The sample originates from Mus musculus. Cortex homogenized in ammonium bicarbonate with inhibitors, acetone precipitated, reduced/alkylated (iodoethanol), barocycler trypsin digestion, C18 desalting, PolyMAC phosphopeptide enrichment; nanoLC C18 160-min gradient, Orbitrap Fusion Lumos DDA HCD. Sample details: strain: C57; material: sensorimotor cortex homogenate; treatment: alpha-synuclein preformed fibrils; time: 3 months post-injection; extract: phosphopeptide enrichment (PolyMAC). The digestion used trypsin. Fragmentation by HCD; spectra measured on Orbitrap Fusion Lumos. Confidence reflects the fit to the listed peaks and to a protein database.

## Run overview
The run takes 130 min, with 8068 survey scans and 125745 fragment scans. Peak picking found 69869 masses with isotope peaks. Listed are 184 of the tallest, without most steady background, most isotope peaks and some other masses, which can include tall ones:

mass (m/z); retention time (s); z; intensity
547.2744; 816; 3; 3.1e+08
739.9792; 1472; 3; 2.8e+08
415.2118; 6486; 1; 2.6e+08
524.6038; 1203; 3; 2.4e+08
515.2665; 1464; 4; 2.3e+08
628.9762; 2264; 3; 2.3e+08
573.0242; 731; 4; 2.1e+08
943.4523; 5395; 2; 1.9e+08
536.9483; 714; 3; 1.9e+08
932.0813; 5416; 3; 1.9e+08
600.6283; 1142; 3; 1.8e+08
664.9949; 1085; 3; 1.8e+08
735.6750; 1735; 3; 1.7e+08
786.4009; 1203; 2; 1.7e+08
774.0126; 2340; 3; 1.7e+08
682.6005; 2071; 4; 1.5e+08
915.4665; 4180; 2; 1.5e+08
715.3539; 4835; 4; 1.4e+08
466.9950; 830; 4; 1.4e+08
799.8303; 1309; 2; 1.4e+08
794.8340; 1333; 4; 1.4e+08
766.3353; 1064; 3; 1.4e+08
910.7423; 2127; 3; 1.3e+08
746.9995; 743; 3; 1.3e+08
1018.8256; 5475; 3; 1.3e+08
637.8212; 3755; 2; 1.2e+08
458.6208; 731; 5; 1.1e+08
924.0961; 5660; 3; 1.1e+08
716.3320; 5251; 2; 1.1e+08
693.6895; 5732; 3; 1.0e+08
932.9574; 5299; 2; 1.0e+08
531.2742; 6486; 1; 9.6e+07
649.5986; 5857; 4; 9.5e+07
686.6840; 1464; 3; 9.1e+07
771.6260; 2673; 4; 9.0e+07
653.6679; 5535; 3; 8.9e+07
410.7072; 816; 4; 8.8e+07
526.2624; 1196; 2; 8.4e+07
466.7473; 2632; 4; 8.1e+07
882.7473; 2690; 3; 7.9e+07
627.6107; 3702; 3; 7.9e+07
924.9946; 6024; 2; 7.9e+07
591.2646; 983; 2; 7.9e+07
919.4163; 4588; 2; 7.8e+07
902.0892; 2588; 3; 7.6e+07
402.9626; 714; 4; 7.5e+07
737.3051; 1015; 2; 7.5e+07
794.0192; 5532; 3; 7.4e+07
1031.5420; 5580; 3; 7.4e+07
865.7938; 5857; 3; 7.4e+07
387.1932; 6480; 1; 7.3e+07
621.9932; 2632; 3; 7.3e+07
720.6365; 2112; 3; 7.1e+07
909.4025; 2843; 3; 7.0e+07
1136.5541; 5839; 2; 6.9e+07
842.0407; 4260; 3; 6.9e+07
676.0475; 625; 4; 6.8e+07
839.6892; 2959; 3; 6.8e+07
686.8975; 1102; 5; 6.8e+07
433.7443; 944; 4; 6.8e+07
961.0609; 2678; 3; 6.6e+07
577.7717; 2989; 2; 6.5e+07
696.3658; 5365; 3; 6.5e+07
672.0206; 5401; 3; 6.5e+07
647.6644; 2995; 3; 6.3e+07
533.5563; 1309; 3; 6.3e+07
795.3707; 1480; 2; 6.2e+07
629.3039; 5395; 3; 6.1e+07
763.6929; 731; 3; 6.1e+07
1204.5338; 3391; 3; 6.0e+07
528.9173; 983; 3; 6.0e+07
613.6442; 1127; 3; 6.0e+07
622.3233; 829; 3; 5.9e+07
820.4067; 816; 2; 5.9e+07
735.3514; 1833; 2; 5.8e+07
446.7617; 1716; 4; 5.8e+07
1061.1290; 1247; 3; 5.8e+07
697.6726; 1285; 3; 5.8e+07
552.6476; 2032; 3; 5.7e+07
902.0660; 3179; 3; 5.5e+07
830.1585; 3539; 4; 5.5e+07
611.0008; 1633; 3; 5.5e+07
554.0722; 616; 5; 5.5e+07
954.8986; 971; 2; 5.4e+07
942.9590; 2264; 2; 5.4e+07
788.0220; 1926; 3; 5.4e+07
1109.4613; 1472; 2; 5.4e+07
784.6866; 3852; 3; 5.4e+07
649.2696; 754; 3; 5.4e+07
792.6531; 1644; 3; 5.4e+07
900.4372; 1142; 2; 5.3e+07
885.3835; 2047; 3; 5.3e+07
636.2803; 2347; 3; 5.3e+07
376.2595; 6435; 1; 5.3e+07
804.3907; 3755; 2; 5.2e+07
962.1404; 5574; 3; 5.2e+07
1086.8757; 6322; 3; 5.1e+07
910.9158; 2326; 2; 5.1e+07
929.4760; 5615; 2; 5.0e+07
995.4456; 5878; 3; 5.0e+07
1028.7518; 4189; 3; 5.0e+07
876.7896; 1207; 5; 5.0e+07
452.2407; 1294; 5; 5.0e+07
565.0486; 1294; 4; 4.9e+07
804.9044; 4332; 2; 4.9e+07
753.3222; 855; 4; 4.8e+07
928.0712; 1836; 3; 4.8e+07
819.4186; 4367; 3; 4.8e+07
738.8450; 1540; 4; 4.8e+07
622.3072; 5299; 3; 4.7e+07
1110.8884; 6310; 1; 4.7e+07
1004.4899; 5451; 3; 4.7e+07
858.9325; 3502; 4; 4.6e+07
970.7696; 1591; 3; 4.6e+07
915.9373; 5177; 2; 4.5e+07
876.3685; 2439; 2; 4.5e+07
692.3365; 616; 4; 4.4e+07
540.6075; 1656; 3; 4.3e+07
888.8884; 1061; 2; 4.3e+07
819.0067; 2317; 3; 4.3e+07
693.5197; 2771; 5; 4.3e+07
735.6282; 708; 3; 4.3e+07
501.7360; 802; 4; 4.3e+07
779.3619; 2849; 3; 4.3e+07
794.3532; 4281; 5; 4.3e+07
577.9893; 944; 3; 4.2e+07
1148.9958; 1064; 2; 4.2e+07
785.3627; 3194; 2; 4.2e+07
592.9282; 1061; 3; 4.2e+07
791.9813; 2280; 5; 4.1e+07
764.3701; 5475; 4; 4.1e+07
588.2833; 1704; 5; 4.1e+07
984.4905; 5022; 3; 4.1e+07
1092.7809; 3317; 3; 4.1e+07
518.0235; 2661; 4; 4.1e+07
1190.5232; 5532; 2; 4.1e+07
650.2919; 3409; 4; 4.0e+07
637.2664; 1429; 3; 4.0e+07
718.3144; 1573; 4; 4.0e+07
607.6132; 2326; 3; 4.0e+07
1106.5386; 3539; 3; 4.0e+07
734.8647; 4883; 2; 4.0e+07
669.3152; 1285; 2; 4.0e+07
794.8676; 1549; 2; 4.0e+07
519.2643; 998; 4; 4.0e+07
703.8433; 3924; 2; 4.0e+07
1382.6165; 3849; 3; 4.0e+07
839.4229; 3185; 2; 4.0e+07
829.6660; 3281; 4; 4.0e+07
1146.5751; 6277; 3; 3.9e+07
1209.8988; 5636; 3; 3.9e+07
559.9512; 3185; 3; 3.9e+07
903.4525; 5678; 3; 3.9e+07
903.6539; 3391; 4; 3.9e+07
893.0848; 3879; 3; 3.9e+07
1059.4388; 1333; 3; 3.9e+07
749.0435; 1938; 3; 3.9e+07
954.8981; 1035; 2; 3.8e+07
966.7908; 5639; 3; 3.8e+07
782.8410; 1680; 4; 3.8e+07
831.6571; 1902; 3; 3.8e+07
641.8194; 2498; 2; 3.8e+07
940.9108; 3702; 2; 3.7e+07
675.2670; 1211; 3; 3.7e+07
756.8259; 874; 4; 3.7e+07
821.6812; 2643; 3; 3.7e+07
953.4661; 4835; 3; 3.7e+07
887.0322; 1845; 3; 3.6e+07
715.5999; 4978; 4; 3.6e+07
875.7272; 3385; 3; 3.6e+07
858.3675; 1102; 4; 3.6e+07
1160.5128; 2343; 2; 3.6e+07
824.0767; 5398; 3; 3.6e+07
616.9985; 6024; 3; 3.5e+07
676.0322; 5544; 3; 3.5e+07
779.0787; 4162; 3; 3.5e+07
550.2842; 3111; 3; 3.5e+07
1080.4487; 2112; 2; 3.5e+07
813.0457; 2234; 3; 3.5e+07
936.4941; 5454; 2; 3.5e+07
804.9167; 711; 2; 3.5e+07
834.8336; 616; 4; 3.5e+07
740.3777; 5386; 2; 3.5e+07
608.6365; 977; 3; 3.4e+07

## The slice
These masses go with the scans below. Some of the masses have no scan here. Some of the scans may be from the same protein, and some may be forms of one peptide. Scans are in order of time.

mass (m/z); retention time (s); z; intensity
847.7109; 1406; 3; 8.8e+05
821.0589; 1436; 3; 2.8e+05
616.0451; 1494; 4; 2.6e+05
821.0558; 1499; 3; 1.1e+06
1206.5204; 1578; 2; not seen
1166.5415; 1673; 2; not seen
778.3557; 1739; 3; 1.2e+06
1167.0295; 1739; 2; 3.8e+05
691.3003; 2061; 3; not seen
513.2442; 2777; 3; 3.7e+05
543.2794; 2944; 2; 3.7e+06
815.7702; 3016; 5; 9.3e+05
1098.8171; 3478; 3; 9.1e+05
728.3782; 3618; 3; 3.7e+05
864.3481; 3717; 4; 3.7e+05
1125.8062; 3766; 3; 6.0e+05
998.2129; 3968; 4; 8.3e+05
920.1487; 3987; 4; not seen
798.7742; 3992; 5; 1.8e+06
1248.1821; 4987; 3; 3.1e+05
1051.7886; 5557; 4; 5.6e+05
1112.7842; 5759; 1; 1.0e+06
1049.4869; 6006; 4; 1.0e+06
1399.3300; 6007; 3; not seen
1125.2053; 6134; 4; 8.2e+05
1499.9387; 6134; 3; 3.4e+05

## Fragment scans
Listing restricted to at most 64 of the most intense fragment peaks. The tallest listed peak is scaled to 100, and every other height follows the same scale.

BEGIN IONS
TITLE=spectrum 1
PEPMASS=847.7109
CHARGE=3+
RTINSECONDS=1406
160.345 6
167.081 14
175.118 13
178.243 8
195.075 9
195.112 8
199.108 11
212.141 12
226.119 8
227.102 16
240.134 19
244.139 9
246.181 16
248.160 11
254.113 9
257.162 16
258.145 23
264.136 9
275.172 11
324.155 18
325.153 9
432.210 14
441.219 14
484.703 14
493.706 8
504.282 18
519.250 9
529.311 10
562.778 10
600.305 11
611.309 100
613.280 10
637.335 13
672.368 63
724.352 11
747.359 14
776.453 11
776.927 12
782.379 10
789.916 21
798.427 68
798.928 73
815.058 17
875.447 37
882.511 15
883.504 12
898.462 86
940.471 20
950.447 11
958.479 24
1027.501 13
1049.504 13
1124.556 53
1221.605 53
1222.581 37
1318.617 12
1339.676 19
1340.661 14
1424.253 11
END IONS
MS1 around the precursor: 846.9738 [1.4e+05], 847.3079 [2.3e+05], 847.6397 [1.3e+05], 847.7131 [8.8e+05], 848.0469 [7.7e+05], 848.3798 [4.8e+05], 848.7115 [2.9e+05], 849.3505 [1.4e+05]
Possible identities:
1) KTSNSVEKT[+79.9663]PS[+79.9663]PPEPEPAGTAQK via the M+1 peak: less likely
2) KT[+79.9663]S[+79.9663]N[+0.9840]SVEKTPSPPEPEPAGTAQK: less likely
3) KTSNS[+79.9663]VEKT[+79.9663]PSPPEPEPAGTAQK via the M+1 peak: less likely
4) KT[+79.9663]SNSVEKT[+79.9663]PSPPEPEPAGTAQK via the M+1 peak: less likely
Source protein: a variant or close relative of Breast carcinoma-amplified sequence 1 homolog (Bcas1, Q80YN3), if the peptide is right
Interpreted peaks (best match): {"275.172": "y2 +QK", "504.282": "y5 +GTA", "672.368": "y7 +PA", "898.462": "y9 +PE", "1027.501": "y10 +E", "1124.556": "y11 +P", "562.778": "y11^2+", "1221.605": "y12 +P", "611.309": "y12^2+", "257.162": "y2-H2O", "258.145": "y2-NH3", "441.219": "y9-NH3^2+", "212.141": "b2-H2O", "600.305": "b6-NH3", "1318.617": "b12-H3PO4", "226.119": "internal PAG", "324.155": "internal PPE"}

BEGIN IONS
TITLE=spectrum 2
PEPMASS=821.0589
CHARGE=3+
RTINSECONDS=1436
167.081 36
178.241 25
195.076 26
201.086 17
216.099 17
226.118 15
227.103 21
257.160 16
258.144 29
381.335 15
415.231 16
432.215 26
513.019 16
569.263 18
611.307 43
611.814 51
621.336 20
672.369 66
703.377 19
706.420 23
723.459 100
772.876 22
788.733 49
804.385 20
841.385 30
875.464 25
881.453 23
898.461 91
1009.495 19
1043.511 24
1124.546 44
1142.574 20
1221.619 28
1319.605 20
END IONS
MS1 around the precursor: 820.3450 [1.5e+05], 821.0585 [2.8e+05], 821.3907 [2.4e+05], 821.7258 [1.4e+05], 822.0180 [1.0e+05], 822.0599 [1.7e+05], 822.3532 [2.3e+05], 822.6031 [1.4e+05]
Possible identities:
1) KTSNSVEKT[+79.9663]PSPPEPEPAGTAQK via the M+1 peak: less likely
2) KTSNSVEKTPS[+79.9663]PPEPEPAGTAQK via the M+1 peak: less likely
3) KTSNS[+79.9663]VEKTPSPPEPEPAGTAQK via the M+1 peak: less likely
4) KTS[+79.9663]NSVEKTPSPPEPEPAGTAQK via the M+1 peak: less likely
These differ only in where the modification sits.
Source protein: a variant or close relative of Breast carcinoma-amplified sequence 1 homolog (Bcas1, Q80YN3), if the peptide is right
Interpreted peaks (best match): {"672.369": "y7", "898.461": "y9 +PE", "1124.546": "y11 +PE", "1221.619": "y12 +P", "611.307": "y12^2+", "257.160": "y2-H2O", "258.144": "y2-NH3", "881.453": "y9-NH3", "1009.495": "y10-H2O", "1319.605": "b12-NH3", "226.118": "internal PAG", "611.814": "y12^2+ isotope"}

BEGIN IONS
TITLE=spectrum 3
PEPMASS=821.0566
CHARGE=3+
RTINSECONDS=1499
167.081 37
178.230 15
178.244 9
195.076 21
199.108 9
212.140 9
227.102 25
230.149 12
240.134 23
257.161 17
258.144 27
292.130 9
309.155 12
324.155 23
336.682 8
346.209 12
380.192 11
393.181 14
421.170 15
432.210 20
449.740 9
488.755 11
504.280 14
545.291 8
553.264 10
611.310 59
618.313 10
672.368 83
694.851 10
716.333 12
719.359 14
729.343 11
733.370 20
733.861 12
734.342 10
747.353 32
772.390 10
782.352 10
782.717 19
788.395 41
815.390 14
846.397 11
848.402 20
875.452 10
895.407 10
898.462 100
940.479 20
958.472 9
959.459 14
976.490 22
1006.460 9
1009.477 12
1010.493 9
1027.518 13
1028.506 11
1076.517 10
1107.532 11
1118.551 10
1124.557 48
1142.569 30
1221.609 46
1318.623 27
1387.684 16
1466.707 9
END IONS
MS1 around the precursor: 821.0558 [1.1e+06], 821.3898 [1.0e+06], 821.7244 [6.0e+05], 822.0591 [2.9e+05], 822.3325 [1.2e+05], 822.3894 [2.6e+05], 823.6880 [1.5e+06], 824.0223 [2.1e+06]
Possible identities:
1) KTS[+79.9663]N[+0.9840]SVEKTPSPPEPEPAGTAQK: highly likely
Source protein: a variant or close relative of Breast carcinoma-amplified sequence 1 homolog (Bcas1, Q80YN3)
Interpreted peaks: {"346.209": "y3 +AQK", "504.280": "y5 +GT", "672.368": "y7 +PA", "336.682": "y7^2+", "898.462": "y9 +PE", "449.740": "y9^2+", "1027.518": "y10 +E", "1124.557": "y11 +P", "1221.609": "y12 +P", "611.310": "y12^2+", "230.149": "b2 +KT", "782.352": "b14^2+", "895.407": "b16^2+ +PE", "257.161": "y2-H2O", "258.144": "y2-NH3", "1010.493": "y10-NH3", "1107.532": "y11-NH3", "1387.684": "y14-H2O", "212.140": "b2-H2O", "729.343": "b7-H3PO4", "958.472": "b9-H3PO4", "1142.569": "b11-H3PO4", "733.370": "b14-H3PO4^2+", "788.395": "prec-H3PO4^3+", "815.390": "prec-NH3^3+", "199.108": "internal TP", "227.102": "internal PE", "324.155": "internal PPE", "553.264": "internal PEPAGT"}

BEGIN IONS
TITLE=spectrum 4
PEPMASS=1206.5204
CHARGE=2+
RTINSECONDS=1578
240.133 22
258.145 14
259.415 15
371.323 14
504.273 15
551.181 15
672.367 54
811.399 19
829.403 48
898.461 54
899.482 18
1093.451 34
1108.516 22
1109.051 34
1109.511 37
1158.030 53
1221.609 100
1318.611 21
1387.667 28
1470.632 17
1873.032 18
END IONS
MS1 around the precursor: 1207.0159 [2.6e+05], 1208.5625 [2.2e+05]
Possible identities:
1) TSNSVEKT[+79.9663]PS[+79.9663]PPEPEPAGTAQK: less likely
2) TS[+79.9663]NSVEKTPS[+79.9663]PPEPEPAGTAQK: less likely
3) T[+79.9663]SNSVEKTPS[+79.9663]PPEPEPAGTAQK: less likely
4) TSNS[+79.9663]VEKTPS[+79.9663]PPEPEPAGTAQK: less likely
These differ only in where the modification sits.
Source protein: Breast carcinoma-amplified sequence 1 homolog (Bcas1, Q80YN3), if the peptide is right
Interpreted peaks (best match): {"504.273": "y5", "672.367": "y7 +PA", "898.461": "y9 +PE", "1221.609": "y12 +PPE", "258.145": "y2-NH3", "1387.667": "y14-H3PO4", "829.403": "b8-H3PO4", "1093.451": "b10-H3PO4"}

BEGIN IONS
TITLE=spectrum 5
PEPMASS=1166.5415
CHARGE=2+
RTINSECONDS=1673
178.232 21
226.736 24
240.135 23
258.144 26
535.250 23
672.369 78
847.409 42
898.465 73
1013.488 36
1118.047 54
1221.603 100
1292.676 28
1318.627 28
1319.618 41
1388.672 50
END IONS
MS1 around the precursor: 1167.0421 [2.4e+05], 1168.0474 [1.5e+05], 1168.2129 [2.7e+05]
Compared with scan 3, this peptide measures about 129.08 Da lighter. Recurring here: scan 3's y7, y9 and y12.
Possible identities:
1) TSNSVEKTPS[+79.9663]PPEPEPAGTAQK: about even
Source protein: Breast carcinoma-amplified sequence 1 homolog (Bcas1, Q80YN3), if the peptide is right
Interpreted peaks: {"672.369": "y7", "898.465": "y9 +PE", "1221.603": "y12 +PPE", "847.409": "b8", "258.144": "y2-NH3", "1013.488": "b10-H3PO4"}

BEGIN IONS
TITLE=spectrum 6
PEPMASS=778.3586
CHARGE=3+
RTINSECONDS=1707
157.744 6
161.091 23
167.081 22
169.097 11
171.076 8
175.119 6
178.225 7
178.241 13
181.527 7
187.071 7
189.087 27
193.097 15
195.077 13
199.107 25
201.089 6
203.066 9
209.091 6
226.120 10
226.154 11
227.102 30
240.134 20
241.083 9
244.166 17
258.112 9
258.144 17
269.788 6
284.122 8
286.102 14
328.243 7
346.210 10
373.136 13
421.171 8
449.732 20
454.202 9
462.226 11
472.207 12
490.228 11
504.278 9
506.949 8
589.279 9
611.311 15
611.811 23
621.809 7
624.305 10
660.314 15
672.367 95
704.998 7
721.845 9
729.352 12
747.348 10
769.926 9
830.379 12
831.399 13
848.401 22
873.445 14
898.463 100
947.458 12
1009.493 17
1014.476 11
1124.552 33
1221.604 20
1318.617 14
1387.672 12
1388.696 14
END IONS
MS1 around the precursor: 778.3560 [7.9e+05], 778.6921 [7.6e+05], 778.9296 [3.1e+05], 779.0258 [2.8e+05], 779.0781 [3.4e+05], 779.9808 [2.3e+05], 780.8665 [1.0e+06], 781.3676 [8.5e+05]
Relative to scan 3, the neutral mass is about 128.09 Da lighter. Shared peaks include scan 3's y3, y5, y7, y9, y9^2+, y11, y12 and y12^2+.
Possible identities:
1) TSN[+0.9840]S[+79.9663]VEKTPSPPEPEPAGTAQK: highly likely
Source protein: Breast carcinoma-amplified sequence 1 homolog (Bcas1, Q80YN3)
Interpreted peaks: {"346.210": "y3 +AQK", "504.278": "y5 +GT", "672.367": "y7 +PA", "898.463": "y9 +PE", "449.732": "y9^2+", "1124.552": "y11 +PE", "1221.604": "y12 +P", "611.311": "y12^2+", "189.087": "b2 +TS", "258.144": "y2-NH3", "1009.493": "y10-H2O", "1387.672": "y14-H2O", "1388.696": "y14-NH3", "873.445": "y17-H2O^2+", "171.076": "b2-H2O", "286.102": "b3-H2O", "373.136": "b4-H3PO4", "472.207": "b5-H3PO4", "729.352": "b7-H3PO4", "830.379": "b8-H3PO4", "1014.476": "b10-H3PO4", "161.091": "a2", "169.097": "internal PA", "199.107": "internal TP", "203.066": "internal SN[+0.9840]", "209.091": "internal PE-H2O", "226.120": "internal PAG", "227.102": "internal PE"}

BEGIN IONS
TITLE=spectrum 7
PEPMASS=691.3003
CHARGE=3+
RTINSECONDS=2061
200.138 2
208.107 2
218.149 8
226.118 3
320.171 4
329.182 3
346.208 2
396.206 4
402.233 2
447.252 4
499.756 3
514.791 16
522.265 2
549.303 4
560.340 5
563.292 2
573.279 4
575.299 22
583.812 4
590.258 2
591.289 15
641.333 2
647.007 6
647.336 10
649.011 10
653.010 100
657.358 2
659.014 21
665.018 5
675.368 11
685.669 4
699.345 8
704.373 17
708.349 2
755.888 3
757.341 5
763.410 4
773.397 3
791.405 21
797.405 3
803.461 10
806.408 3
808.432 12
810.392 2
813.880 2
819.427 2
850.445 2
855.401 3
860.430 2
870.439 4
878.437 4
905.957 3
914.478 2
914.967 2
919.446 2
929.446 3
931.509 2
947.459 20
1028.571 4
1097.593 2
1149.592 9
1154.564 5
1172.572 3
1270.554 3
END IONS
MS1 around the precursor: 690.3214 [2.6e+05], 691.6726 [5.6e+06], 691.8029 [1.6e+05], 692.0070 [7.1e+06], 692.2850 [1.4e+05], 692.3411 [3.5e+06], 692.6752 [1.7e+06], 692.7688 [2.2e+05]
Possible identities: not identified

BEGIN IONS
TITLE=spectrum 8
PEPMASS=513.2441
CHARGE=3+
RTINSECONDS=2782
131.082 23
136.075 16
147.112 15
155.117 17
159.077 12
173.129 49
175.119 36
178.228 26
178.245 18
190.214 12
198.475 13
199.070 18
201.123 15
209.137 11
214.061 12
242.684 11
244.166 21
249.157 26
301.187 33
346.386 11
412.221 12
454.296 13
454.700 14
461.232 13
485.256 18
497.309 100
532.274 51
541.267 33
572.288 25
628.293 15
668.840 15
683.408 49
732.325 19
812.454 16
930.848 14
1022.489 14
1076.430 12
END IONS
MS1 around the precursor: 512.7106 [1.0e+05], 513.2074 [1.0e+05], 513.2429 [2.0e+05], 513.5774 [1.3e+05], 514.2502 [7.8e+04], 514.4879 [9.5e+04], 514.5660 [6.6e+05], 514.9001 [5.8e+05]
Possible identities:
1) SAAES[+79.9663]ISESVPVGPK: more likely than not
2) S[+79.9663]AAESISESVPVGPK: less likely
3) SAAESIS[+79.9663]ESVPVGPK: less likely
These differ only in where the modification sits.
Source protein: Ubiquitin carboxyl-terminal hydrolase 5 (Usp5, P56399)
Interpreted peaks (best match): {"147.112": "y1 +K", "244.166": "y2 +P", "301.187": "y3 +G", "497.309": "y5 +PV", "249.157": "y5^2+", "683.408": "y7 +SV", "812.454": "y8 +E", "159.077": "b2 +SA", "541.267": "b6-H3PO4", "628.293": "b7-H3PO4", "131.082": "a2", "173.129": "internal IS-CO", "201.123": "internal IS"}

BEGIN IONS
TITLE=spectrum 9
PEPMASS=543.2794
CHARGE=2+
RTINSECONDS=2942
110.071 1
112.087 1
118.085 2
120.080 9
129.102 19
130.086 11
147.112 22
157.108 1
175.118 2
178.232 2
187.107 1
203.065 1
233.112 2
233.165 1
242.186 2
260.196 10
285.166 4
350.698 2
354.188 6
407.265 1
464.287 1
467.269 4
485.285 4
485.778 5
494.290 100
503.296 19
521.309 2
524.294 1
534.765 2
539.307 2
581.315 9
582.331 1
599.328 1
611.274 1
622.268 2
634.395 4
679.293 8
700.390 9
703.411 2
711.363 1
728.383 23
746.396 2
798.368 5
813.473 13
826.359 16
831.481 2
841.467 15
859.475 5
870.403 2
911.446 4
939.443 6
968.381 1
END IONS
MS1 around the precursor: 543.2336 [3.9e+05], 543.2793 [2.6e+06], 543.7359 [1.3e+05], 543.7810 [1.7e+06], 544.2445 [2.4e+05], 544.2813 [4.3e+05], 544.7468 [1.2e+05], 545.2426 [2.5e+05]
Possible identities:
1) RQS[+79.9663]LGGFLK: almost certain
Source protein: Breast carcinoma-amplified sequence 1 homolog (Bcas1, Q80YN3)
Interpreted peaks: {"147.112": "y1 +K", "260.196": "y2 +L", "407.265": "y3 +F", "464.287": "y4 +G", "521.309": "y5 +G", "634.395": "y6 +L", "285.166": "b2 +RQ", "622.268": "b5 +S[+79.9663]LG", "679.293": "b6 +G", "826.359": "b7 +F", "939.443": "b8 +L", "129.102": "y1-H2O", "130.086": "y1-NH3", "242.186": "y2-H2O", "703.411": "y7-H3PO4", "831.481": "y8-H3PO4", "911.446": "y8-H2O", "354.188": "b3-H3PO4", "467.269": "b4-H3PO4", "524.294": "b5-H3PO4", "581.315": "b6-H3PO4", "728.383": "b7-H3PO4", "841.467": "b8-H3PO4", "798.368": "a7", "494.290": "prec-H3PO4^2+", "534.765": "prec-NH3^2+", "112.087": "R-NH3 immonium", "120.080": "F immonium"}

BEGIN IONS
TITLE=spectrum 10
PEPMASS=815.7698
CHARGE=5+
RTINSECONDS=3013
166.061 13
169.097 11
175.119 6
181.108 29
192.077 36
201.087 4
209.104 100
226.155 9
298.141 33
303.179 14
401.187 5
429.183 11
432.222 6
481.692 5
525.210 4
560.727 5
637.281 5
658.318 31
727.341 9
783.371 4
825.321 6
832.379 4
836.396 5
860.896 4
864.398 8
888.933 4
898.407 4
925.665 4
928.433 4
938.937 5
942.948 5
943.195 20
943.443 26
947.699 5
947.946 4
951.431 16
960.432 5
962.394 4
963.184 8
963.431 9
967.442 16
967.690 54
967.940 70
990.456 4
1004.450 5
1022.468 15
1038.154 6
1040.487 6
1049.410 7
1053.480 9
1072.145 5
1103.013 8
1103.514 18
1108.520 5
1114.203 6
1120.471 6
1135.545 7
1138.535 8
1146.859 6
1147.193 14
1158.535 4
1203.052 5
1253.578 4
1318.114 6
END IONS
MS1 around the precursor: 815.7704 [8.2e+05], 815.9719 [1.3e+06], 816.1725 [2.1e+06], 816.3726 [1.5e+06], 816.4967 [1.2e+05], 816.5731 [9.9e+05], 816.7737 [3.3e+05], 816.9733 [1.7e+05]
Possible identities:
1) AHPAEMPKEDSTTFANREDSVVAETQLASHS[+79.9663]PEEQR: highly likely
Source protein: LIM domain only 7 (Lmo7, A0AAQ4VMW3)
Interpreted peaks: {"175.119": "y1 +R", "303.179": "y2 +Q", "432.222": "y3 +E", "658.318": "y5 +PE", "825.321": "y6 +S[+79.9663]", "481.692": "y7^2+ +H", "1049.410": "y8 +S", "525.210": "y8^2+", "560.727": "y9^2+ +A", "990.456": "y26^3+", "1146.859": "y30^3+", "209.104": "b2 +AH", "637.281": "b6", "864.398": "b16^2+", "727.341": "y6-H3PO4", "951.431": "y8-H3PO4", "1022.468": "y9-H3PO4", "1135.545": "y10-H3PO4", "181.108": "a2", "298.141": "internal PAE", "429.183": "internal PAEM", "1147.193": "y30^3+ isotope"}

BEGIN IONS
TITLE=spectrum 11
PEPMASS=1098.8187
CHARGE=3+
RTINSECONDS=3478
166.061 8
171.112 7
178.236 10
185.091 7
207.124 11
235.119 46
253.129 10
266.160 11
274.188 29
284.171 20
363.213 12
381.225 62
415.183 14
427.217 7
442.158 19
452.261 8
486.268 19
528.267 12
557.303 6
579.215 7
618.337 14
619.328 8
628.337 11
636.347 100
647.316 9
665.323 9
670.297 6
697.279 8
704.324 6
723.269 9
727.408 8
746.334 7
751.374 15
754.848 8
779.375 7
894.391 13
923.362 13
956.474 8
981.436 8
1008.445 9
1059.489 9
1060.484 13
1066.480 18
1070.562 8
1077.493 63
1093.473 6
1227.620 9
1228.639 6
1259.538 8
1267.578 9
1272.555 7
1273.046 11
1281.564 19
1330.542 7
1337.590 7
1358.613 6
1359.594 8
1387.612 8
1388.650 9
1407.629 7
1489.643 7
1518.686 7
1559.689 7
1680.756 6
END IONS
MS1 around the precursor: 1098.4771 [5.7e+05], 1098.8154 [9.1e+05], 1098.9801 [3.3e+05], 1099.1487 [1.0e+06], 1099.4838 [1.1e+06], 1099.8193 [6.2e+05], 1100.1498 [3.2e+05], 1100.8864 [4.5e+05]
Possible identities:
1) TPSELHNDNFS[+79.9663]LSTIAEGSHPNDDPSAPHK: about even
2) TPSELHNDNFSLS[+79.9663]TIAEGSHPNDDPSAPHK: less likely
3) TPSELHNDNFSLST[+79.9663]IAEGSHPNDDPSAPHK: less likely
These differ only in where the modification sits.
Source protein: Isoform 2 of Chondroitin sulfate proteoglycan 5 (Cspg5, Q71M36-2)
Interpreted peaks (best match): {"284.171": "y2 +HK", "381.225": "y3 +P", "452.261": "y4 +A", "636.347": "y6 +PS", "751.374": "y7 +D", "1077.493": "y10 +PND", "1358.613": "y13 +GSH", "415.183": "b4", "528.267": "b5 +L", "665.323": "b6 +H", "779.375": "b7 +N", "894.391": "b8 +D", "1008.445": "b9 +N", "1272.555": "b23^2+", "266.160": "y2-H2O", "363.213": "y3-H2O", "618.337": "y6-H2O", "619.328": "y6-NH3", "1059.489": "y10-H2O", "1060.484": "y10-NH3", "647.316": "b6-H2O", "171.112": "a2", "185.091": "internal PS", "207.124": "internal HP-CO", "235.119": "internal HP", "427.217": "internal PSEL", "442.158": "internal PNDD", "1273.046": "b23^2+ isotope"}
Another precursor seems to contribute: DQSGEYEC[+57.0215]SALNDVAAPDVR/2 at m/z 1098.48, with y2 274.188, y4 486.268, y5 557.303, y6 628.337, y7 727.408, y9 956.474

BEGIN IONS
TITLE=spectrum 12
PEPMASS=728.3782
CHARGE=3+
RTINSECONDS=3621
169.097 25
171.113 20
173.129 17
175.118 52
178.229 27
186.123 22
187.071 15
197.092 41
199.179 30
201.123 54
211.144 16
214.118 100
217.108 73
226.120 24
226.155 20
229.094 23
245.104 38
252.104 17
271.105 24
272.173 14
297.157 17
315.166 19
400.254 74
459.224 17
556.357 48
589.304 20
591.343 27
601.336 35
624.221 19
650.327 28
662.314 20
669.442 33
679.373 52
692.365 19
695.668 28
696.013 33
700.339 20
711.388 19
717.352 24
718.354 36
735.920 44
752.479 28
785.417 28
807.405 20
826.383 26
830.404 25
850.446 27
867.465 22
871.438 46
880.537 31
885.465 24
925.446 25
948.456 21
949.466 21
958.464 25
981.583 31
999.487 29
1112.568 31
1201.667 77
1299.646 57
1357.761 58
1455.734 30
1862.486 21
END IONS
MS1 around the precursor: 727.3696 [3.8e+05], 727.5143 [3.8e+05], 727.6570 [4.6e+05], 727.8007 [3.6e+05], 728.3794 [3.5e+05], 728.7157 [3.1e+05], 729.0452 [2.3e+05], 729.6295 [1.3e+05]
Possible identities:
1) VNNSSLIGVGYTQT[+79.9663]LRPGVK: highly likely
Source protein: Non-selective voltage-gated ion channel VDAC2 (Vdac2, Q60930)
Interpreted peaks: {"400.254": "y4", "556.357": "y5 +R", "669.442": "y6 +L", "1299.646": "y11", "650.327": "y11^2+", "1455.734": "y13 +GV", "214.118": "b2 +VN", "785.417": "b8", "752.479": "y7-H3PO4", "880.537": "y8-H3PO4", "981.583": "y9-H3PO4", "1201.667": "y11-H3PO4", "601.336": "y11-H3PO4^2+", "1357.761": "y13-H3PO4", "735.920": "y14-H3PO4^2+", "197.092": "b2-NH3", "867.465": "b9-NH3", "186.123": "a2", "171.113": "internal IG", "173.129": "internal SL-CO", "201.123": "internal SL", "229.094": "internal NN"}

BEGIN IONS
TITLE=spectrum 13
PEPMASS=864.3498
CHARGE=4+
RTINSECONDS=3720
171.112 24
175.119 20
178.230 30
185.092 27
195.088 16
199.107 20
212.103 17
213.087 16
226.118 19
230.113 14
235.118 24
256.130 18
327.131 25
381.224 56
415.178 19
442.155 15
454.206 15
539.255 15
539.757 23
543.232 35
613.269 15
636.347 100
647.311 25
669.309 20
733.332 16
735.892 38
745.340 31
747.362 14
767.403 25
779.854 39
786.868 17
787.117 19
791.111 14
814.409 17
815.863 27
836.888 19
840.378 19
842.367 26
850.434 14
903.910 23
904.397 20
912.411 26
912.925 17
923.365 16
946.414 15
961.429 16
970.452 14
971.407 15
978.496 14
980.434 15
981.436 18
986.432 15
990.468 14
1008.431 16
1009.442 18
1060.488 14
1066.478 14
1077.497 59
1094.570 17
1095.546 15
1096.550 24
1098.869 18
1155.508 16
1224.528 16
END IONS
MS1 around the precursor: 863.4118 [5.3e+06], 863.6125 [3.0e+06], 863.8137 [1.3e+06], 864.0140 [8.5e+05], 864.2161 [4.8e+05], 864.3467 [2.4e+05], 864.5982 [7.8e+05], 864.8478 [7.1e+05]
Possible identities:
1) TPSELHNDNFS[+79.9663]LS[+79.9663]T[+79.9663]IAEGSHPNDDPSAPHK: about even
2) TPSELHNDNFS[+79.9663]LS[+79.9663]TIAEGS[+79.9663]HPNDDPSAPHK: less likely
3) TPSELHNDNFS[+79.9663]LST[+79.9663]IAEGS[+79.9663]HPNDDPSAPHK: less likely
4) TPSELHNDNFSLS[+79.9663]T[+79.9663]IAEGS[+79.9663]HPNDDPSAPHK: less likely
These differ only in where the modification sits.
Source protein: Isoform 2 of Chondroitin sulfate proteoglycan 5 (Cspg5, Q71M36-2), if the peptide is right
Interpreted peaks (best match): {"381.224": "y3 +PHK", "636.347": "y6 +PSA", "980.434": "y9 +NDD", "1077.497": "y10 +P", "539.255": "y10^2+", "779.854": "y15^2+", "199.107": "b2 +TP", "415.178": "b4 +SE", "1008.431": "b9", "1155.508": "b10 +F", "1060.488": "y10-NH3", "647.311": "b6-H2O", "1224.528": "b11-H3PO4", "669.309": "b12-H3PO4^2+", "171.112": "a2", "256.130": "internal PSA", "327.131": "internal PND", "442.155": "internal PNDD", "1009.442": "b9 isotope"}

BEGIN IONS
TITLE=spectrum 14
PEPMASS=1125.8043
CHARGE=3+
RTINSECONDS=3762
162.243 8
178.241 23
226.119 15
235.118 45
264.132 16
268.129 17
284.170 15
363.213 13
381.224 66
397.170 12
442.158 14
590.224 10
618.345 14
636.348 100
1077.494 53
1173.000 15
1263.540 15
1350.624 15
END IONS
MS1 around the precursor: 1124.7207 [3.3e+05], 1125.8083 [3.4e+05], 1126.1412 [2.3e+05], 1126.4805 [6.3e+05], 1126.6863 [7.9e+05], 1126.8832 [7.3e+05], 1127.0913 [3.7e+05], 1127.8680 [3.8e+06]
Possible identities: unassigned

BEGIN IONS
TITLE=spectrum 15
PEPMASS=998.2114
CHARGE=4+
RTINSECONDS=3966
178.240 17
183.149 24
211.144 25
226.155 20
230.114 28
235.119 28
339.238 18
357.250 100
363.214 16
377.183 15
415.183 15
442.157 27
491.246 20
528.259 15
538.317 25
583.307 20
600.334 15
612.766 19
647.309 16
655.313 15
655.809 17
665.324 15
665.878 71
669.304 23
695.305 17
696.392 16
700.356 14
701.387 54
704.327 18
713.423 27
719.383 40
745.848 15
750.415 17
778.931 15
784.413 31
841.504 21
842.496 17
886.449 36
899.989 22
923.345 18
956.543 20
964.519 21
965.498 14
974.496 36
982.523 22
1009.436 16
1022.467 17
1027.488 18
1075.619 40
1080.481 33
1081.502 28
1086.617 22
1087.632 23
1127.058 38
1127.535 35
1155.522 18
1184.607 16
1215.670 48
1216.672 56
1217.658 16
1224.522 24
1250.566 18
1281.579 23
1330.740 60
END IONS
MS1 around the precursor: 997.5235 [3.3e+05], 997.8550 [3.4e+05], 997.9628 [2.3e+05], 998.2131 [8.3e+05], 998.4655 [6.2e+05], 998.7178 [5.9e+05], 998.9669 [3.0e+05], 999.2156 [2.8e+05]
Possible identities:
1) TPSELHNDNFS[+79.9663]LSTIAEGSHPNDDPSAPHKIQDPLK via the M+1 peak: about even
2) T[+79.9663]PSELHNDNFSLSTIAEGSHPNDDPSAPHKIQDPLK via the M+1 peak: less likely
These differ only in where the modification sits.
Source protein: Isoform 2 of Chondroitin sulfate proteoglycan 5 (Cspg5, Q71M36-2), if the peptide is right
Interpreted peaks (best match): {"357.250": "y3 +PLK", "600.334": "y5 +QD", "713.423": "y6 +I", "841.504": "y7 +K", "1075.619": "y9 +PH", "538.317": "y9^2+", "1330.740": "y12 +PSA", "665.878": "y12^2+", "886.449": "y16^2+", "1127.058": "y21^2+", "415.183": "b4", "528.259": "b5 +L", "665.324": "b6 +H", "1155.522": "b10", "1281.579": "b35^3+", "339.238": "y3-H2O", "583.307": "y5-NH3", "696.392": "y6-NH3", "1215.670": "y11-H2O", "1216.672": "y11-NH3", "647.309": "b6-H2O", "1224.522": "b11-H3PO4", "612.766": "b11-H3PO4^2+", "669.304": "b12-H3PO4^2+", "183.149": "internal PL-CO", "211.144": "internal PL", "235.119": "internal HP", "363.214": "internal PHK", "442.157": "internal PNDD", "719.383": "internal PHKIQD"}

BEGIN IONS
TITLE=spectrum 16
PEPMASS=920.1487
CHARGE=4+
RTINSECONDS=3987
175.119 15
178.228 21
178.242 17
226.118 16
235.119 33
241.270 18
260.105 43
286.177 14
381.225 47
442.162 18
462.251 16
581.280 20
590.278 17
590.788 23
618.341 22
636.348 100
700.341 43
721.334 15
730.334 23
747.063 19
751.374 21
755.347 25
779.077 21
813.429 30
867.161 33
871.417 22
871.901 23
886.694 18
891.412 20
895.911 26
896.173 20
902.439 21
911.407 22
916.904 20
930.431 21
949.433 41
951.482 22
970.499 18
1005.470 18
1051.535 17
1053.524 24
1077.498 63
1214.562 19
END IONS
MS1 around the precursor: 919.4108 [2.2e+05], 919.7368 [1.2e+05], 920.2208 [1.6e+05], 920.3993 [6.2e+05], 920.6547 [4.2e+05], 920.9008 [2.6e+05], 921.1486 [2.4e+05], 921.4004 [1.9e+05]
Possible identities:
1) FRT[+79.9663]PSELHNDNFS[+79.9663]LSTIAEGSHPNDDPSAPHK: about even
2) FRTPS[+79.9663]ELHNDNFS[+79.9663]LSTIAEGSHPNDDPSAPHK: less likely
3) FRT[+79.9663]PSELHNDNFSLS[+79.9663]TIAEGSHPNDDPSAPHK: less likely
These differ only in where the modification sits.
Source protein: Isoform 2 of Chondroitin sulfate proteoglycan 5 (Cspg5, Q71M36-2), if the peptide is right
Interpreted peaks (best match): {"381.225": "y3 +PHK", "636.348": "y6 +PSA", "751.374": "y7 +D", "1077.498": "y10 +PND", "1214.562": "y11 +H", "930.431": "y18^2+", "911.407": "b7", "618.341": "y6-H2O", "700.341": "b6-H3PO4", "813.429": "b7-H3PO4", "590.278": "b10-H3PO4^2+", "286.177": "internal TIA"}

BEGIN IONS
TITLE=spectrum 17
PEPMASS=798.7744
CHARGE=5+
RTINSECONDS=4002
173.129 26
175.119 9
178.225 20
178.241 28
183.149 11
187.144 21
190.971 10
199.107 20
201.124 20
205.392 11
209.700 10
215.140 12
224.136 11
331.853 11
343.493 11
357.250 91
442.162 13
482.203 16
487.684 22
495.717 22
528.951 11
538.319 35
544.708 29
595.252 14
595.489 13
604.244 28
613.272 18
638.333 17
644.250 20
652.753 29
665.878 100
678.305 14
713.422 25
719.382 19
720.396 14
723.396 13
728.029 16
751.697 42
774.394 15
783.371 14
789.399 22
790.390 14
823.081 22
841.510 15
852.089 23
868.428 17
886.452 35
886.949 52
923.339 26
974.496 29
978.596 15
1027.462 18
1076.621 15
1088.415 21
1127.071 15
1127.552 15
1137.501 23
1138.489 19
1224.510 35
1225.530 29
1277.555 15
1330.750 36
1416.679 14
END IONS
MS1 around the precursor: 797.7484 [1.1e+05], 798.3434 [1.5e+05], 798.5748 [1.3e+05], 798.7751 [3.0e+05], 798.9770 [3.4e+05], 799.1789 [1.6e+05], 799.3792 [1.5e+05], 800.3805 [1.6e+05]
Possible identities:
1) TPS[+79.9663]ELHNDNFSLSTIAEGSHPNDDPSAPHKIQDPLK via the M+1 peak: about even
2) TPS[+79.9663]ELHNDNFSLSTIAEGSHPN[+0.9840]DDPSAPHKIQDPLK: less likely
3) T[+79.9663]PSELHNDNFSLSTIAEGSHPNDDPSAPHKIQDPLK via the M+1 peak: less likely
Source protein: Isoform 2 of Chondroitin sulfate proteoglycan 5 (Cspg5, Q71M36-2)
Interpreted peaks (best match): {"357.250": "y3 +PLK", "713.422": "y6 +IQD", "841.510": "y7 +K", "538.319": "y9^2+ +PH", "1330.750": "y12 +PSA", "665.878": "y12^2+", "723.396": "y13^2+ +D", "886.452": "y16^2+ +PND", "728.029": "y20^3+", "751.697": "y21^3+ +A", "789.399": "y22^3+ +I", "823.081": "y23^3+ +T", "852.089": "y24^3+ +S", "199.107": "b2 +TP", "487.684": "b8^2+", "1088.415": "b9 +N", "544.708": "b9^2+", "495.717": "b9-H3PO4^2+", "1137.501": "b10-H3PO4", "652.753": "b11-H2O^2+", "173.129": "internal SL-CO", "187.144": "internal TI-CO", "201.124": "internal SL", "215.140": "internal TI", "644.250": "internal PS[+79.9663]ELH", "719.382": "internal PHKIQD", "886.949": "y16^2+ isotope"}

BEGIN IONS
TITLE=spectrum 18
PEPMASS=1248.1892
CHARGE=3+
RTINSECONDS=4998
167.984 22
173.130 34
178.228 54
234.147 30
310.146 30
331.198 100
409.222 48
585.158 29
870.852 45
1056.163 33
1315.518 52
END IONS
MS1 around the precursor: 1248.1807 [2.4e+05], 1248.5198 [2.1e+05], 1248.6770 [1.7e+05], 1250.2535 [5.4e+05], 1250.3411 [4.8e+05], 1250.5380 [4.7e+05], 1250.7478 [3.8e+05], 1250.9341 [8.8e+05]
Possible identities:
1) THAVSVS[+79.9663]DEISGDETDDYAEIIDEEDTYTMPSK: less likely
2) THAVSVSDEIS[+79.9663]GDETDDYAEIIDEEDTYTMPSK: less likely
3) THAVS[+79.9663]VSDEISGDETDDYAEIIDEEDTYTMPSK: less likely
4) THAVSVSDEISGDET[+79.9663]DDYAEIIDEEDTYTMPSK: less likely
These differ only in where the modification sits.
Source protein: Isoform 7 of Focal adhesion kinase 1 (Ptk2, P34152-7), if the peptide is right
Interpreted peaks (best match): {"234.147": "y2 +SK", "331.198": "y3 +P", "1315.518": "y11", "310.146": "b3 +THA", "409.222": "b4 +V", "870.852": "b17-H3PO4^2+"}

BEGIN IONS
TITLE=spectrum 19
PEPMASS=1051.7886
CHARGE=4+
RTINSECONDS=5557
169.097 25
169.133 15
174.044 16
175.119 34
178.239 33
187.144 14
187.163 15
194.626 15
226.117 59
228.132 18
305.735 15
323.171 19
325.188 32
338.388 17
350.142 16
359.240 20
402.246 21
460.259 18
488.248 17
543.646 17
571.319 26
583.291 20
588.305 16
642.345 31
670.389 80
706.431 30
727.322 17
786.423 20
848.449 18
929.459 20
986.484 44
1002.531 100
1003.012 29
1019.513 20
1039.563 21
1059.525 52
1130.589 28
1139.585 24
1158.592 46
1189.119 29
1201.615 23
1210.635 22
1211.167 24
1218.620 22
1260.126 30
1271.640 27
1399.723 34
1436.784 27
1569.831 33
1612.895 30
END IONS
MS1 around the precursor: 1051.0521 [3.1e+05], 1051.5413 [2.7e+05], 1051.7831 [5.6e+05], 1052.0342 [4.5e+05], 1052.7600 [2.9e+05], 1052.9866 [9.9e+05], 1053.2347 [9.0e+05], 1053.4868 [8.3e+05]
Possible identities:
1) LTQADISEQPAMTTVVPQVPTS[+79.9663]PKSSLSVQPGFLADLNR via the M+1 peak: less likely
2) LTQADISEQPAMTTVVPQVPTSPKSSLS[+79.9663]VQPGFLADLNR via the M+1 peak: less likely
3) LTQADISEQPAMTTVVPQVPTSPKSS[+79.9663]LSVQPGFLADLNR via the M+1 peak: less likely
4) LTQADISEQPAMTTVVPQVPTSPKS[+79.9663]SLSVQPGFLADLNR via the M+1 peak: less likely
These differ only in where the modification sits.
Source protein: Ras association (RalGDS/AF-6) and pleckstrin homology domains 1 (Raph1, F2Z3U3), if the peptide is right
Interpreted peaks (best match): {"175.119": "y1 +R", "402.246": "y3 +LN", "588.305": "y5 +AD", "848.449": "y7 +FL", "1002.531": "y9 +PG", "1130.589": "y10 +Q", "642.345": "b6", "986.484": "b9 +SEQ", "1210.635": "y23-H3PO4^2+", "325.188": "b3-H2O", "187.144": "a2"}

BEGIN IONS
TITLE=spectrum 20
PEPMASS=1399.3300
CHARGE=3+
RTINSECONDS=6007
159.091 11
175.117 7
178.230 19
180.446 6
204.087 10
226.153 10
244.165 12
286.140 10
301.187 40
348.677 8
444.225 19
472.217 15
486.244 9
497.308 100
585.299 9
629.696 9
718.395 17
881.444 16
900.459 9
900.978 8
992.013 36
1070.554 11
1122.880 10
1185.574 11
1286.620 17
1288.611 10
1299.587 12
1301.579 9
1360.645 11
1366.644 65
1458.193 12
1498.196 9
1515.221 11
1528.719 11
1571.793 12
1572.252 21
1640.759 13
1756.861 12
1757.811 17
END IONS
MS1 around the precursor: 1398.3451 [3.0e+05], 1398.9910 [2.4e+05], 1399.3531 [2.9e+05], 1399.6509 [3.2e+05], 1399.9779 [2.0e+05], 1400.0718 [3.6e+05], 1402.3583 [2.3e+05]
Possible identities:
1) AVDWIFSHIDDLDAEAAMDISEGRSAAESIS[+79.9663]ESVPVGPK via the M+1 peak: less likely
2) AVDWIFSHIDDLDAEAAMDISEGRSAAESISES[+79.9663]VPVGPK via the M+1 peak: less likely
3) AVDWIFSHIDDLDAEAAMDIS[+79.9663]EGRSAAESISESVPVGPK via the M+1 peak: less likely
4) AVDWIFSHIDDLDAEAAMDISEGRSAAES[+79.9663]ISESVPVGPK via the M+1 peak: less likely
These differ only in where the modification sits.
Source protein: Ubiquitin carboxyl-terminal hydrolase 5 (Usp5, P56399), if the peptide is right
Interpreted peaks (best match): {"244.165": "y2 +PK", "301.187": "y3 +G", "497.308": "y5 +PV", "286.140": "b3 +AVD", "472.217": "b4 +W", "585.299": "b5 +I", "1299.587": "b11", "226.153": "y2-H2O", "1185.574": "y24-H3PO4^2+", "444.225": "a4", "159.091": "W immonium"}

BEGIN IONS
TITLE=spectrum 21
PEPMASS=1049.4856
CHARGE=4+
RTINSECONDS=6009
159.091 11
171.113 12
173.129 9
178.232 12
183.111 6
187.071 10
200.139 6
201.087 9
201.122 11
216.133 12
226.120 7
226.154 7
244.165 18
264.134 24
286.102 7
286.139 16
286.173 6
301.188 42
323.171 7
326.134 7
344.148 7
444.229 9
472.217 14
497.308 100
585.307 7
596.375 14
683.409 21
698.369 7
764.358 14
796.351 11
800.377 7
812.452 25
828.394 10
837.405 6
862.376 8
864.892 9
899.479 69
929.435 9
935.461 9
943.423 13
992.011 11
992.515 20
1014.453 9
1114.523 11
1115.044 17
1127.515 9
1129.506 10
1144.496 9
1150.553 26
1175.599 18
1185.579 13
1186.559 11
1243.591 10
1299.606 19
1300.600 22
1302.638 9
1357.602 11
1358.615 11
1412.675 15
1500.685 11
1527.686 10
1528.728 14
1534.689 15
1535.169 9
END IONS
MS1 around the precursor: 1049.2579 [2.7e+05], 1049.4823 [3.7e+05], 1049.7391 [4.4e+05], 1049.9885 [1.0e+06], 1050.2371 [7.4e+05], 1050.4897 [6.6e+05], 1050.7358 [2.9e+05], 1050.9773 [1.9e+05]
Possible identities:
1) AVDWIFSHIDDLDAEAAMDISEGRS[+79.9663]AAESISESVPVGPK: less likely
2) AVDWIFSHIDDLDAEAAMDISEGRSAAES[+79.9663]ISESVPVGPK: less likely
3) AVDWIFSHIDDLDAEAAMDIS[+79.9663]EGRSAAESISESVPVGPK: less likely
These differ only in where the modification sits.
Source protein: Ubiquitin carboxyl-terminal hydrolase 5 (Usp5, P56399)
Interpreted peaks (best match): {"244.165": "y2 +PK", "301.188": "y3 +G", "497.308": "y5 +PV", "596.375": "y6 +V", "683.409": "y7 +S", "812.452": "y8 +E", "899.479": "y9 +S", "171.113": "b2 +AV", "286.139": "b3 +D", "472.217": "b4 +W", "585.307": "b5 +I", "1299.606": "b11", "1412.675": "b12 +L", "1527.686": "b13 +D", "764.358": "b13^2+", "226.154": "y2-H2O", "1185.579": "y24-H3PO4^2+", "173.129": "internal IS-CO", "183.111": "internal IS-H2O", "187.071": "internal DA", "201.087": "internal AE", "201.122": "internal IS", "159.091": "W immonium", "1300.600": "b11 isotope"}

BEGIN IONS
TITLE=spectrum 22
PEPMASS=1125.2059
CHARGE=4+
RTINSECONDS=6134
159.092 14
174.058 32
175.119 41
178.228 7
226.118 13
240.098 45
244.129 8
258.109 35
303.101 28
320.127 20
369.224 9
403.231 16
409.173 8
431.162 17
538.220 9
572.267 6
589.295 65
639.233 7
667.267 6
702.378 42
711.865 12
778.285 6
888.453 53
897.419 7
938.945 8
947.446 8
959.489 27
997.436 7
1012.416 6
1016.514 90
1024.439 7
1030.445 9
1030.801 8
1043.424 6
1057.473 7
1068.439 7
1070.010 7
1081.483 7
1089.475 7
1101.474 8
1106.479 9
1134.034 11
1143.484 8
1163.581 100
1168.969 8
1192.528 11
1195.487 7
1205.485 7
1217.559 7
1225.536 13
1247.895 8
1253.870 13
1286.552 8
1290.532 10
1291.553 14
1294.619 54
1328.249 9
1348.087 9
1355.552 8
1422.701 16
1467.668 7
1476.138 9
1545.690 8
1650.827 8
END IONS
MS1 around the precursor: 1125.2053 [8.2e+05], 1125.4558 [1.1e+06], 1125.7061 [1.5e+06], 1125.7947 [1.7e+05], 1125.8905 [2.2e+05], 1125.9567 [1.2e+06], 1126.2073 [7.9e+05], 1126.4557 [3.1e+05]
Possible identities:
1) [+42.0106]-MEQLS[+79.9663]DEEIDHGAEEDS[+79.9663]DKEDQDLDKMFGAWLGELDR: highly likely
Source protein: Ras association (RalGDS/AF-6) and pleckstrin homology domains 1 (Raph1, F2Z3U3)
Interpreted peaks: {"175.119": "y1 +R", "403.231": "y3 +LD", "589.295": "y5 +GE", "702.378": "y6 +L", "888.453": "y7 +W", "959.489": "y8 +A", "1016.514": "y9 +G", "1163.581": "y10 +F", "1294.619": "y11 +M", "1422.701": "y12 +K", "711.865": "y12^2+", "1650.827": "y14 +LD", "947.446": "y16^2+ +QD", "174.058": "b1 +[+42.0106]-M", "303.101": "b2 +E", "431.162": "b3 +Q", "572.267": "y5-NH3", "938.945": "y16-NH3^2+", "1476.138": "y26-H3PO4^2+", "240.098": "internal EQ-H2O", "244.129": "internal DK", "258.109": "internal EQ", "159.092": "W immonium"}

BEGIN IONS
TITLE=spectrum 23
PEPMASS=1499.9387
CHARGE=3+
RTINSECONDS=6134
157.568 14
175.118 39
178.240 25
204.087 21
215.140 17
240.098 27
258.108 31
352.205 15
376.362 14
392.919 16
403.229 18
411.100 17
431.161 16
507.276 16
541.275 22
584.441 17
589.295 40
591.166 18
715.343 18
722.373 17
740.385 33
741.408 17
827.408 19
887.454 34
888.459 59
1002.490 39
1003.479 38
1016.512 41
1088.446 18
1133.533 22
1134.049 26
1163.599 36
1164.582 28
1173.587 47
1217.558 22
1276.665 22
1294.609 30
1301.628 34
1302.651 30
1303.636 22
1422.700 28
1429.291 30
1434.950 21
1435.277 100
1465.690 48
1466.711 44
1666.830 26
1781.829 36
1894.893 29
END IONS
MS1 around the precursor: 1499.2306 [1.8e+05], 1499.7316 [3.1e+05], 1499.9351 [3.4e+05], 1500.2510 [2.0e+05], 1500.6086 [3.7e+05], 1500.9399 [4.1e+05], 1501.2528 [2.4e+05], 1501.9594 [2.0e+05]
Same neutral mass as scan 22, at another charge and at about the same time. Shared peaks include scan 22's y1, y3, y5, y7, y9, y10, y11 and y12.
Possible identities:
1) [+42.0106]-MEQLS[+79.9663]DEEIDHGAEEDS[+79.9663]DKEDQDLDKMFGAWLGELDR: highly likely
Source protein: Ras association (RalGDS/AF-6) and pleckstrin homology domains 1 (Raph1, F2Z3U3)
Interpreted peaks: {"175.118": "y1 +R", "403.229": "y3 +LD", "589.295": "y5 +GE", "888.459": "y7 +WL", "1016.512": "y9 +GA", "1163.599": "y10 +F", "1294.609": "y11 +M", "1422.700": "y12 +K", "1133.533": "y19^2+", "431.161": "b3 +[+42.0106]-MEQ", "240.098": "internal GAE-H2O", "258.108": "internal GAE"}

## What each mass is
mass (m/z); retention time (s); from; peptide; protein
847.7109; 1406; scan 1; KTSNSVEKT[+79.9663]PS[+79.9663]PPEPEPAGTAQK via the M+1 peak (only a guess); a variant or close relative of Bcas1, if the peptide is right
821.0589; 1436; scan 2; KTSNSVEKT[+79.9663]PSPPEPEPAGTAQK via the M+1 peak (only a guess); a variant or close relative of Bcas1, if the peptide is right
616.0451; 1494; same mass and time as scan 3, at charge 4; KTS[+79.9663]N[+0.9840]SVEKTPSPPEPEPAGTAQK; a variant or close relative of Bcas1
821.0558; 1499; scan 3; KTS[+79.9663]N[+0.9840]SVEKTPSPPEPEPAGTAQK; a variant or close relative of Bcas1
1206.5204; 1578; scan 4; TSNSVEKT[+79.9663]PS[+79.9663]PPEPEPAGTAQK (only a guess); Bcas1, if the peptide is right
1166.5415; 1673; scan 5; TSNSVEKTPS[+79.9663]PPEPEPAGTAQK (uncertain); Bcas1, if the peptide is right
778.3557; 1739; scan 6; TSN[+0.9840]S[+79.9663]VEKTPSPPEPEPAGTAQK; Bcas1
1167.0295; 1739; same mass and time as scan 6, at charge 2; TSN[+0.9840]S[+79.9663]VEKTPSPPEPEPAGTAQK; Bcas1
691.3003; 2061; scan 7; unknown; -
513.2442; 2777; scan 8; SAAES[+79.9663]ISESVPVGPK (site uncertain); Usp5
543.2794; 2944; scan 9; RQS[+79.9663]LGGFLK; Bcas1
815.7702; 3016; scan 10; AHPAEMPKEDSTTFANREDSVVAETQLASHS[+79.9663]PEEQR; Lmo7
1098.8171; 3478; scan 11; TPSELHNDNFS[+79.9663]LSTIAEGSHPNDDPSAPHK (site uncertain); Cspg5
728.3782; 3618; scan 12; VNNSSLIGVGYTQT[+79.9663]LRPGVK; Vdac2
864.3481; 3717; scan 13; TPSELHNDNFS[+79.9663]LS[+79.9663]T[+79.9663]IAEGSHPNDDPSAPHK (uncertain); Cspg5, if the peptide is right
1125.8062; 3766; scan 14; unknown; -
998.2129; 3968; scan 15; TPSELHNDNFS[+79.9663]LSTIAEGSHPNDDPSAPHKIQDPLK via the M+1 peak (uncertain); Cspg5, if the peptide is right
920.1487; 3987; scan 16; FRT[+79.9663]PSELHNDNFS[+79.9663]LSTIAEGSHPNDDPSAPHK (only a guess); Cspg5, if the peptide is right
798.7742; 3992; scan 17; TPS[+79.9663]ELHNDNFSLSTIAEGSHPNDDPSAPHKIQDPLK via the M+1 peak (modification uncertain); Cspg5
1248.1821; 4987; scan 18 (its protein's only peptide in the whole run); THAVSVS[+79.9663]DEISGDETDDYAEIIDEEDTYTMPSK (only a guess); Ptk2, if the peptide is right (rests on one peptide)
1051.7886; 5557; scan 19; LTQADISEQPAMTTVVPQVPTS[+79.9663]PKSSLSVQPGFLADLNR via the M+1 peak (only a guess); Raph1, if the peptide is right
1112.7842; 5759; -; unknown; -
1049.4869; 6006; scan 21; AVDWIFSHIDDLDAEAAMDISEGRS[+79.9663]AAESISESVPVGPK (site uncertain); Usp5
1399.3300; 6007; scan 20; AVDWIFSHIDDLDAEAAMDISEGRSAAESIS[+79.9663]ESVPVGPK via the M+1 peak (only a guess); Usp5, if the peptide is right
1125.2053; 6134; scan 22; [+42.0106]-MEQLS[+79.9663]DEEIDHGAEEDS[+79.9663]DKEDQDLDKMFGAWLGELDR; Raph1
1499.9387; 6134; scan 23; [+42.0106]-MEQLS[+79.9663]DEEIDHGAEEDS[+79.9663]DKEDQDLDKMFGAWLGELDR; Raph1

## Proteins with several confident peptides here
- Scans 3, 6 and 9: 3 peptides of Breast carcinoma-amplified sequence 1 homolog (Bcas1, Q80YN3) or of its close relatives. Scans 1, 2, 4 and 5 may belong here too.
- Scans 8 and 21: 2 peptides of Ubiquitin carboxyl-terminal hydrolase 5 (Usp5, P56399). These scans cover residues 755-793 of its 858 residues. Scan 20 may belong here too.
- Scans 11 and 17: 2 peptides of Isoform 2 of Chondroitin sulfate proteoglycan 5 (Cspg5, Q71M36-2). These scans cover residues 465-500 of its 539 residues. Scans 13, 15 and 16 may belong here too.